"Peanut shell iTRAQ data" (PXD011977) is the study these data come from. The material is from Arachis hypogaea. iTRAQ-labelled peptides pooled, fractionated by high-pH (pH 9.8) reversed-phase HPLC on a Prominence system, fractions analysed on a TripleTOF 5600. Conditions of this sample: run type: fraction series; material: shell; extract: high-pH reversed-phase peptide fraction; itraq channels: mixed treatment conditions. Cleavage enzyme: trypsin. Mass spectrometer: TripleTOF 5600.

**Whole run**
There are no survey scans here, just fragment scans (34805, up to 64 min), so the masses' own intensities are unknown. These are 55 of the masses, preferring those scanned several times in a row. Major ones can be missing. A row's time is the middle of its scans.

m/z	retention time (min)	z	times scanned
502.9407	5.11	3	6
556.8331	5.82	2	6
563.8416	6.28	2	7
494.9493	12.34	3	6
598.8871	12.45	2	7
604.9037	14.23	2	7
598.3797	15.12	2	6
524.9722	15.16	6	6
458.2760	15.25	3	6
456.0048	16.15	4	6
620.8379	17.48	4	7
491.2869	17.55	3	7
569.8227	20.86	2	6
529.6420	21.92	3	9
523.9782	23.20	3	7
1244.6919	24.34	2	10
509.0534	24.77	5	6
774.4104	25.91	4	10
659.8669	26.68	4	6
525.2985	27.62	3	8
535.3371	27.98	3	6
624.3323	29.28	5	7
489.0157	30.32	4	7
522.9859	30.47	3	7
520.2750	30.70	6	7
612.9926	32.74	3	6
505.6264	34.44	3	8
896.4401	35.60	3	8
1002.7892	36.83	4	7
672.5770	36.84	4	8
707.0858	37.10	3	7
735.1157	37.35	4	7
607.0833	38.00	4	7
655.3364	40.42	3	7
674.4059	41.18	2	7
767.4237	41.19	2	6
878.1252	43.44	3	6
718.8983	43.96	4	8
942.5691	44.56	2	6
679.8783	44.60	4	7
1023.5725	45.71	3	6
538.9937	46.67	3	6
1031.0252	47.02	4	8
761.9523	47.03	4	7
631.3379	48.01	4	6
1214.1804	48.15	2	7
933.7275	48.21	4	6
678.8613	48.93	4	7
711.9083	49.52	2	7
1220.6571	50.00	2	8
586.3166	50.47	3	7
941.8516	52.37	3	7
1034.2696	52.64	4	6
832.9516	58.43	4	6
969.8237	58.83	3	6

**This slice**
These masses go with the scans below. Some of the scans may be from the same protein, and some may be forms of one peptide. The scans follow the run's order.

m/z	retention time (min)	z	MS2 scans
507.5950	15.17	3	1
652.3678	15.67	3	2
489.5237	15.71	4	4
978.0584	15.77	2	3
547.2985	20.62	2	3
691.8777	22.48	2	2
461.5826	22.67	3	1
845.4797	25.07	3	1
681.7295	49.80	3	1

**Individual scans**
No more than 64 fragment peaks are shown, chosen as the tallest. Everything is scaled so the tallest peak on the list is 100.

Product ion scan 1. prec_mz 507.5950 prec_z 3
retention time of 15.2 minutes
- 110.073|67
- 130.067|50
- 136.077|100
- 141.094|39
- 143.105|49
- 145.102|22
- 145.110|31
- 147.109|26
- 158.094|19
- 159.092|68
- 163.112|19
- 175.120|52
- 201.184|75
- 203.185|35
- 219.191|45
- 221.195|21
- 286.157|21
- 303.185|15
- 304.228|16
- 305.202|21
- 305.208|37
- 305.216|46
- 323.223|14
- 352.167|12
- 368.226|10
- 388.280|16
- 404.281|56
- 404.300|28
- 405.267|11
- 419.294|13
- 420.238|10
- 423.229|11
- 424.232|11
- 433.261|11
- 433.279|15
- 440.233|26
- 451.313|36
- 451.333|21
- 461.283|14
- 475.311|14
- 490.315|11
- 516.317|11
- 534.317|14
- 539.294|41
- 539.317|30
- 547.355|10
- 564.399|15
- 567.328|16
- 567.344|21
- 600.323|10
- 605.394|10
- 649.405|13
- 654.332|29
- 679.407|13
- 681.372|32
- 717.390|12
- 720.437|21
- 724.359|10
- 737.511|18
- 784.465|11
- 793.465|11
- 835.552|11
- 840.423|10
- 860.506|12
Interpretation: [iTRAQ8plex]-VYNWDVHQR
Estimated confidence: almost certain
Protein: Prefoldin subunit 3 (Ahy_B01g055507, A0A445AWC4)
Annotated peaks:
- 175.120: y1
- 440.233: y3
- 539.294: y4
- 654.332: y5
- 840.423: y6
- 404.281: b1
- 567.344: b2
- 158.094: y1-17
- 286.157: y2-17
- 110.073: Imm-H
- 136.077: Imm-Y
- 159.092: Imm-W

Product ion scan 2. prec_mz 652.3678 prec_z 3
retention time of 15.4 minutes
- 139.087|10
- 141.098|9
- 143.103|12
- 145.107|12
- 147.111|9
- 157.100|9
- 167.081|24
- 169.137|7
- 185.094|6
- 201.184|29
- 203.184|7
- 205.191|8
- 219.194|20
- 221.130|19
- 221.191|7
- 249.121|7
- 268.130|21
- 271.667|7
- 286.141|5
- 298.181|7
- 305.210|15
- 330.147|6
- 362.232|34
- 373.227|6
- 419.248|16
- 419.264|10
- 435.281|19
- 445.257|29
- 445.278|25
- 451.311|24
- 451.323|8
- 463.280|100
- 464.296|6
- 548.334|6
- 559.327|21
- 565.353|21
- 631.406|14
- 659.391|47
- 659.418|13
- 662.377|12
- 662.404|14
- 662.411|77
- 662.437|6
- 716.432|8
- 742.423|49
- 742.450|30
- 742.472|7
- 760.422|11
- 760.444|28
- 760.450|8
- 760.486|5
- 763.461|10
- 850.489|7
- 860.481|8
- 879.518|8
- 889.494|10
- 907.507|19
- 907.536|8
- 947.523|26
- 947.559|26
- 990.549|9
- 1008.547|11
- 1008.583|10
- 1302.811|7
Interpretation: [iTRAQ8plex]-GTPVTFTPSTPNK[iTRAQ8plex]
Estimated confidence: almost certain
Protein: Kunitz trypsin inhibitor 4 (B4UWB2)
Annotated peaks:
- 451.323: y1
- 565.353: y2
- 662.411: y3
- 763.461: y4
- 850.489: y5
- 947.559: y6
- 362.232: b1
- 463.280: b2
- 659.391: b4
- 760.450: b5
- 907.507: b6
- 1008.583: b7
- 548.334: y2-17
- 373.227: y4-18^2
- 445.278: b2-18
- 742.450: b5-18
- 889.494: b6-18
- 990.549: b7-18
- 435.281: a2
- 631.406: a4
- 879.518: a6
- 221.130: int(TF-28)
- 249.121: int(TF)
- 268.130: int(TPS-18)
- 286.141: int(TPS)
- 305.210: intact tag

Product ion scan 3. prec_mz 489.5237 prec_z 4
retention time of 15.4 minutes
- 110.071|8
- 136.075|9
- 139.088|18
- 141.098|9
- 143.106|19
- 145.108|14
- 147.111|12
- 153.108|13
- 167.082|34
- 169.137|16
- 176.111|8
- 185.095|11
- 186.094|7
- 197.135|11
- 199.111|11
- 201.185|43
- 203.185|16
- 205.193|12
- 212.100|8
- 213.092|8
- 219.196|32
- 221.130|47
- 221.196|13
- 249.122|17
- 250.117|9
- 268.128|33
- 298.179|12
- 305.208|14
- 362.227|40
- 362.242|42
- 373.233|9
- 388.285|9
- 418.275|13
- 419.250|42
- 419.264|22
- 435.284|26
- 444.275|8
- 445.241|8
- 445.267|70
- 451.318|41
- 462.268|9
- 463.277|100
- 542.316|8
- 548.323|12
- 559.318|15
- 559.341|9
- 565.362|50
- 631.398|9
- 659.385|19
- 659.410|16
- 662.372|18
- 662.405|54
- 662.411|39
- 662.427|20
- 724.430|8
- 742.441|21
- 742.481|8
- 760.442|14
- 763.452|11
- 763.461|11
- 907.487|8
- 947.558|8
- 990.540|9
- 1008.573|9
The same neutral mass as scan 2, at another charge and at about the same time. Shared peaks include scan 2's b2, b5, b7, y1, y2, y3, y4 and y6.
Interpretation: [iTRAQ8plex]-GTPVTFTPSTPNK[iTRAQ8plex]
Estimated confidence: almost certain
Protein: Kunitz trypsin inhibitor 4 (B4UWB2)
Annotated peaks:
- 451.318: y1
- 565.362: y2
- 662.411: y3
- 763.461: y4
- 947.558: y6
- 362.227: b1
- 463.277: b2
- 659.410: b4
- 760.442: b5
- 1008.573: b7
- 373.233: y4-18^2
- 445.267: b2-18
- 542.316: b3-18
- 742.441: b5-18
- 990.540: b7-18
- 435.284: a2
- 445.241: int(PVTF)

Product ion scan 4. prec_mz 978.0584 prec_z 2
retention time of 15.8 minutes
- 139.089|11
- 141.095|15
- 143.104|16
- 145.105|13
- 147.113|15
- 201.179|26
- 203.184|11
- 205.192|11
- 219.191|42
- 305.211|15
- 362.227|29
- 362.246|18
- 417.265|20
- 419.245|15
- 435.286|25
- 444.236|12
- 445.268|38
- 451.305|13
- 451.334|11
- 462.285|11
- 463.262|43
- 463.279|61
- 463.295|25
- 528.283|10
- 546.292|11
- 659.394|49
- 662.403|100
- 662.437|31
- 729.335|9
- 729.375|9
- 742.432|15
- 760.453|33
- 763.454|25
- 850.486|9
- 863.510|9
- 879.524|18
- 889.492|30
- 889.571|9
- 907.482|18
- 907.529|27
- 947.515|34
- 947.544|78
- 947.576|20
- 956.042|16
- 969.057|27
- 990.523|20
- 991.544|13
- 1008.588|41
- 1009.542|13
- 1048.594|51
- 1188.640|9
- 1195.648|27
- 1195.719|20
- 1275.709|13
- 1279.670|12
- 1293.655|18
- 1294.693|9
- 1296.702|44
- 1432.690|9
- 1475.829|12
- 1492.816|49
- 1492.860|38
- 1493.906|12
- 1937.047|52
The same neutral mass as scan 2, in a different charge state and at about the same time. The peaks in common include scan 2's b1, b2, b4, b5, y3, y4, y5 and y6.
Interpretation: [iTRAQ8plex]-GTPVTFTPSTPNK[iTRAQ8plex]
Estimated confidence: almost certain
Protein: Kunitz trypsin inhibitor 4 (B4UWB2)
Annotated peaks:
- 662.403: y3
- 763.454: y4
- 850.486: y5
- 947.544: y6
- 1048.594: y7
- 1195.648: y8
- 1296.702: y9
- 1492.816: y11
- 362.227: b1
- 463.279: b2
- 659.394: b4
- 760.453: b5
- 907.529: b6
- 1279.670: y9-17
- 1475.829: y11-17
- 445.268: b2-18
- 742.432: b5-18
- 889.492: b6-18
- 1275.709: b10-18
- 435.286: a2
- 969.057: p-18^2
- 305.211: intact tag

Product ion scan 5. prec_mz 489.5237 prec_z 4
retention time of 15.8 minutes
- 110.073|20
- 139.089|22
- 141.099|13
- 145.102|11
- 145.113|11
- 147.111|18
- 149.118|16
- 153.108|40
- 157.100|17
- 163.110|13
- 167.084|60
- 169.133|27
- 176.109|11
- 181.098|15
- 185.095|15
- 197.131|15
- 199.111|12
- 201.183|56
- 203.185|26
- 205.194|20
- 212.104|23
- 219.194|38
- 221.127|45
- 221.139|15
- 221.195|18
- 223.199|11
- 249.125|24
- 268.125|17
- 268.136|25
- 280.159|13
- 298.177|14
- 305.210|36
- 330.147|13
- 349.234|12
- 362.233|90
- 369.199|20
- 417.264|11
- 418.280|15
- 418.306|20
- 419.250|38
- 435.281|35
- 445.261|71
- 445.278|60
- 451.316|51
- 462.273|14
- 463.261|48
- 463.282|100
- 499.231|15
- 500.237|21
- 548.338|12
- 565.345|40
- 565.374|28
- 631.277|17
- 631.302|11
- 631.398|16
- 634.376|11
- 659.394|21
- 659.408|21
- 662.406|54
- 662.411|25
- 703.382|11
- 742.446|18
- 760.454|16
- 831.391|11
Same precursor as scan 3 and at about the same time. The peaks in common include that scan's b1, b2, b4, b5, y1 and y3.
Interpretation: [iTRAQ8plex]-GTPVTFTPSTPNK[iTRAQ8plex]
Estimated confidence: almost certain
Protein: Kunitz trypsin inhibitor 4 (B4UWB2)
Annotated peaks:
- 451.316: y1
- 662.411: y3
- 362.233: b1
- 463.282: b2
- 659.408: b4
- 760.454: b5
- 548.338: y2-17
- 445.278: b2-18
- 742.446: b5-18
- 435.281: a2
- 298.177: int(TPV)
- 305.210: intact tag

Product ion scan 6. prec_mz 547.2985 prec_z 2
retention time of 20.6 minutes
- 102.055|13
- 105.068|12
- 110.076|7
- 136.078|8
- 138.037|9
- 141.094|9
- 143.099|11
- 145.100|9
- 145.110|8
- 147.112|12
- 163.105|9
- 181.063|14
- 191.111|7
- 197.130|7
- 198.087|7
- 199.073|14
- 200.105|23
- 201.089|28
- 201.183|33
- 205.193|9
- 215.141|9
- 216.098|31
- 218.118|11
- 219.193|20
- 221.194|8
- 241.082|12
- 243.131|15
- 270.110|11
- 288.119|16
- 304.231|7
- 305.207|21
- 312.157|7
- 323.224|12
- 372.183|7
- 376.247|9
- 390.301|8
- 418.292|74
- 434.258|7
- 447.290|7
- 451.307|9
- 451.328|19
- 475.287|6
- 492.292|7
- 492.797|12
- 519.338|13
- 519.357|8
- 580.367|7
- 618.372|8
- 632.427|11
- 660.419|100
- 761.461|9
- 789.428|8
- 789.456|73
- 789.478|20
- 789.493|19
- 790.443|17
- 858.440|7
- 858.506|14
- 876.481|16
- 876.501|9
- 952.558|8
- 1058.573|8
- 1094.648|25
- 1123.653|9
Interpretation: [iTRAQ8plex]-LELESQA
Estimated confidence: highly likely
Protein: Pyrophosphate--fructose 6-phosphate 1-phosphotransferase subunit beta (PFP-BETA, A0A444ZCU5)
Annotated peaks:
- 218.118: y2
- 418.292: b1
- 660.419: b3
- 789.456: b4
- 876.501: b5
- 201.089: y2-17
- 288.119: y3-17
- 390.301: a1
- 519.338: a2
- 632.427: a3
- 761.461: a4
- 102.055: Imm-E

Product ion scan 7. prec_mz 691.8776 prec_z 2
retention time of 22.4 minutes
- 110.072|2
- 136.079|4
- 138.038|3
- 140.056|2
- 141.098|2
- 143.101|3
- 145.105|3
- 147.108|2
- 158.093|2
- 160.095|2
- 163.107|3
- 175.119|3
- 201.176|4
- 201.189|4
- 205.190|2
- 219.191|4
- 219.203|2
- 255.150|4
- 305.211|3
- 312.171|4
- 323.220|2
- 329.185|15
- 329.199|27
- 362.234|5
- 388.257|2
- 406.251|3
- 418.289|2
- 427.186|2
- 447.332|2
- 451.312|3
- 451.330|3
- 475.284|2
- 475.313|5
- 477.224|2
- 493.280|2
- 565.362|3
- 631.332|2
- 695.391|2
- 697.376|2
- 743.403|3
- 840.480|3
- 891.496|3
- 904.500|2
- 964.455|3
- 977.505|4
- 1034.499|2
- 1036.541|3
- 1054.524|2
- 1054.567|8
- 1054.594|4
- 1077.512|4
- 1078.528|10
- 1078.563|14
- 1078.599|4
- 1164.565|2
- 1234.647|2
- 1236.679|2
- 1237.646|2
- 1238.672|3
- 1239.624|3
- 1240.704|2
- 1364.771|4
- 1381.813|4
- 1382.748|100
Interpretation: [iTRAQ8plex]-TSFSLVDGPR
Estimated confidence: almost certain
Protein: Pyrophosphate--fructose 6-phosphate 1-phosphotransferase subunit beta (PFP-BETA, A0A444ZCU5)
Annotated peaks:
- 175.119: y1
- 329.199: y3
- 743.403: y7
- 977.505: y9
- 840.480: b5
- 1054.567: b7
- 158.093: y1-17
- 312.171: y3-17
- 427.186: y4-17
- 475.284: b2-18
- 305.211: intact tag

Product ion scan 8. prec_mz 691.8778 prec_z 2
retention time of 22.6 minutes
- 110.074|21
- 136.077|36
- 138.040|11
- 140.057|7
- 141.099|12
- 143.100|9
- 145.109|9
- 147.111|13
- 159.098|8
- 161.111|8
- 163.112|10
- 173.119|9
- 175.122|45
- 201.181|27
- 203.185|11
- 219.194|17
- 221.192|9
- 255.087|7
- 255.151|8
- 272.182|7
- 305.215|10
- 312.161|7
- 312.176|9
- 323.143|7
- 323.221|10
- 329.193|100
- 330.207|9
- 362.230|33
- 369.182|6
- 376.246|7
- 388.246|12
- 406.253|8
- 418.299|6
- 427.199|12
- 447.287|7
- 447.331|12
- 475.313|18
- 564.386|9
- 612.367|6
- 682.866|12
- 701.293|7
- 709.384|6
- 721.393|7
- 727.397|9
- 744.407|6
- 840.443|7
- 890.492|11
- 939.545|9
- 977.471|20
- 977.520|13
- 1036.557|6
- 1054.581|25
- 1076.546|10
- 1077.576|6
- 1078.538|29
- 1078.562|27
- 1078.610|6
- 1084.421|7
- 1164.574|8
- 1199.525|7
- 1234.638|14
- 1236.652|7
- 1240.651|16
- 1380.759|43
The same precursor as scan 7 and at about the same time. Recurring here: scan 7's b7, y1, y3 and y9.
Interpretation: [iTRAQ8plex]-TSFSLVDGPR
Estimated confidence: almost certain
Protein: Pyrophosphate--fructose 6-phosphate 1-phosphotransferase subunit beta (PFP-BETA, A0A444ZCU5)
Annotated peaks:
- 175.122: y1
- 329.193: y3
- 890.492: y8
- 977.520: y9
- 406.253: b1
- 727.397: b4
- 939.545: b6
- 1054.581: b7
- 255.151: y2-17
- 312.161: y3-17
- 427.199: y4-17
- 709.384: b4-18
- 1036.557: b7-18
- 612.367: a3
- 682.866: p-18^2
- 305.215: intact tag

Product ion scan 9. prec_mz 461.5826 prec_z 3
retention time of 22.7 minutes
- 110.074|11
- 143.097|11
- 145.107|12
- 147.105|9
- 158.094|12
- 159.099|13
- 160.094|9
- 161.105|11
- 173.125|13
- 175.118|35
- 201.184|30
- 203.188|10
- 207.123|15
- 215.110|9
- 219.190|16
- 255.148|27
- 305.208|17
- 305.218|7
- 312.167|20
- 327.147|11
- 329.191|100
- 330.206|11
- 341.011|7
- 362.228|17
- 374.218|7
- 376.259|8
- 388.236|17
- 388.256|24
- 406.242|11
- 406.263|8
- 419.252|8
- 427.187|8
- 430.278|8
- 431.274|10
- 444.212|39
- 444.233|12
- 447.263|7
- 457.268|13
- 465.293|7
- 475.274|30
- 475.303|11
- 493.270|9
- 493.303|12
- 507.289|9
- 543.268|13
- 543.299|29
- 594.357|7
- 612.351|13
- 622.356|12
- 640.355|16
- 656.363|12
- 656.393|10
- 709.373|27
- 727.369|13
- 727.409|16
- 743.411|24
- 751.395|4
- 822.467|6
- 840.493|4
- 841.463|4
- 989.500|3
The same neutral mass as scan 7, in a different charge state and at about the same time. Recurring here: scan 7's b5, y1, y3 and y7.
Interpretation: [iTRAQ8plex]-TSFSLVDGPR
Estimated confidence: almost certain
Protein: Pyrophosphate--fructose 6-phosphate 1-phosphotransferase subunit beta (PFP-BETA, A0A444ZCU5)
Annotated peaks:
- 175.118: y1
- 329.191: y3
- 444.212: y4
- 656.363: y6
- 743.411: y7
- 406.263: b1
- 640.355: b3
- 840.493: b5
- 158.094: y1-17
- 255.148: y2-17
- 312.167: y3-17
- 427.187: y4-17
- 475.274: b2-18
- 622.356: b3-18
- 709.373: b4-18
- 822.467: b5-18
- 465.293: a2
- 612.351: a3

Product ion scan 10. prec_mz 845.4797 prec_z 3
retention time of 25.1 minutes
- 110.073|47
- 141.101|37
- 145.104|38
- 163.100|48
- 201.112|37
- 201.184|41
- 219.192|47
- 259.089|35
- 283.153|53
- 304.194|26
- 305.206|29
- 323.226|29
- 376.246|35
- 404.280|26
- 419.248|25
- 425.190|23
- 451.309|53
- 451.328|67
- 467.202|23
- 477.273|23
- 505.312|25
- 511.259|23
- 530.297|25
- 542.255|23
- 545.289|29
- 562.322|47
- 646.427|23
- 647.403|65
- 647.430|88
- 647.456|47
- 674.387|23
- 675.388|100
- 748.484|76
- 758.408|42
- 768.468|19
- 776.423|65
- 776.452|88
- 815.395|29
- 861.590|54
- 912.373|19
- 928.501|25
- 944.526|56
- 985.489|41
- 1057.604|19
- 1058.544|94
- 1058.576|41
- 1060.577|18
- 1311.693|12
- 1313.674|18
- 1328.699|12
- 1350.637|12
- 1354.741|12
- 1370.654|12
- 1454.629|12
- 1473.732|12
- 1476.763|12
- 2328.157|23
Interpretation: [iTRAQ8plex]-AEGITPANPSSGSSLITPVK[iTRAQ8plex]
Estimated confidence: highly likely
Protein: Replication protein A C-terminal domain-containing protein (Ahy_B06g085469, A0A444YUM3)
Annotated peaks:
- 451.309: y1
- 647.430: y3
- 748.484: y4
- 376.246: b1
- 562.322: b3
- 675.388: b4
- 776.452: b5
- 944.526: b7
- 1058.576: b8
- 1473.732: b13
- 1311.693: b11-18

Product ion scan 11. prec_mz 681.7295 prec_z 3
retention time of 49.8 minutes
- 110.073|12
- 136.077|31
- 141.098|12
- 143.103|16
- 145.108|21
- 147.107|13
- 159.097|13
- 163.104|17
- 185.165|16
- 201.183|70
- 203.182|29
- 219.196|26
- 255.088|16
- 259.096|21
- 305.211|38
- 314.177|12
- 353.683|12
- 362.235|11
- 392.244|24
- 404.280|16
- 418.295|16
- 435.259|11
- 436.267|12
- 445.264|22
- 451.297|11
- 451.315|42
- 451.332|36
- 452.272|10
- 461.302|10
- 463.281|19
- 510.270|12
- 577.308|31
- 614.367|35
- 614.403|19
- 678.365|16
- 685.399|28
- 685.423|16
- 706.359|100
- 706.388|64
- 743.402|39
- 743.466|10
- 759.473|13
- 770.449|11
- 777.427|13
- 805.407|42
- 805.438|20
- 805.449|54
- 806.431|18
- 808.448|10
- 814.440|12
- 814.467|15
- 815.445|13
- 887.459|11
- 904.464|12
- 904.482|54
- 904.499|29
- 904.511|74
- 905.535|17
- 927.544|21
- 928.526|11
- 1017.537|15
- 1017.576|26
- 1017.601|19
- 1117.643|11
Interpretation: [iTRAQ8plex]-SANEVVLVIEAYK[iTRAQ8plex]
Estimated confidence: almost certain
Protein: DUF3700 domain-containing protein (Ahy_A01g000831, A0A445ELF9)
Annotated peaks:
- 451.315: y1
- 685.423: y3
- 814.467: y4
- 927.544: y5
- 392.244: b1
- 463.281: b2
- 706.359: b4
- 805.438: b5
- 904.499: b6
- 1017.576: b7
- 445.264: b2-18
- 136.077: Imm-Y
- 305.211: intact tag

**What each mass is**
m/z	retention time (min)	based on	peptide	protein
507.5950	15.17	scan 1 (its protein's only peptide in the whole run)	[iTRAQ8plex]-VYNWDVHQR	Prefoldin subunit 3 (A0A445AWC4) (rests on one peptide)
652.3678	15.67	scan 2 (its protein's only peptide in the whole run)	[iTRAQ8plex]-GTPVTFTPSTPNK[iTRAQ8plex]	Kunitz trypsin inhibitor 4 (B4UWB2) (rests on one peptide)
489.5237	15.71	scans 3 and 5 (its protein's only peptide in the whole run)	[iTRAQ8plex]-GTPVTFTPSTPNK[iTRAQ8plex]	Kunitz trypsin inhibitor 4 (B4UWB2) (rests on one peptide)
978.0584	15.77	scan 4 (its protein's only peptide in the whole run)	[iTRAQ8plex]-GTPVTFTPSTPNK[iTRAQ8plex]	Kunitz trypsin inhibitor 4 (B4UWB2) (rests on one peptide)
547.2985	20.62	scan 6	[iTRAQ8plex]-LELESQA	PFP-BETA
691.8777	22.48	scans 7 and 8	[iTRAQ8plex]-TSFSLVDGPR	PFP-BETA
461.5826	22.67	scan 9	[iTRAQ8plex]-TSFSLVDGPR	PFP-BETA
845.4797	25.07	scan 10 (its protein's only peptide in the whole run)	[iTRAQ8plex]-AEGITPANPSSGSSLITPVK[iTRAQ8plex]	Replication protein A C-terminal domain-containing protein (A0A444YUM3) (rests on one peptide)
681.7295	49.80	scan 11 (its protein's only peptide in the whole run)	[iTRAQ8plex]-SANEVVLVIEAYK[iTRAQ8plex]	DUF3700 domain-containing protein (A0A445ELF9) (rests on one peptide)

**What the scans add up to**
- Scans 6, 7, 8 and 9: 2 peptides of Pyrophosphate--fructose 6-phosphate 1-phosphotransferase subunit beta (PFP-BETA, A0A444ZCU5). These scans cover residues 45-54 and 556-562 of its 562 residues.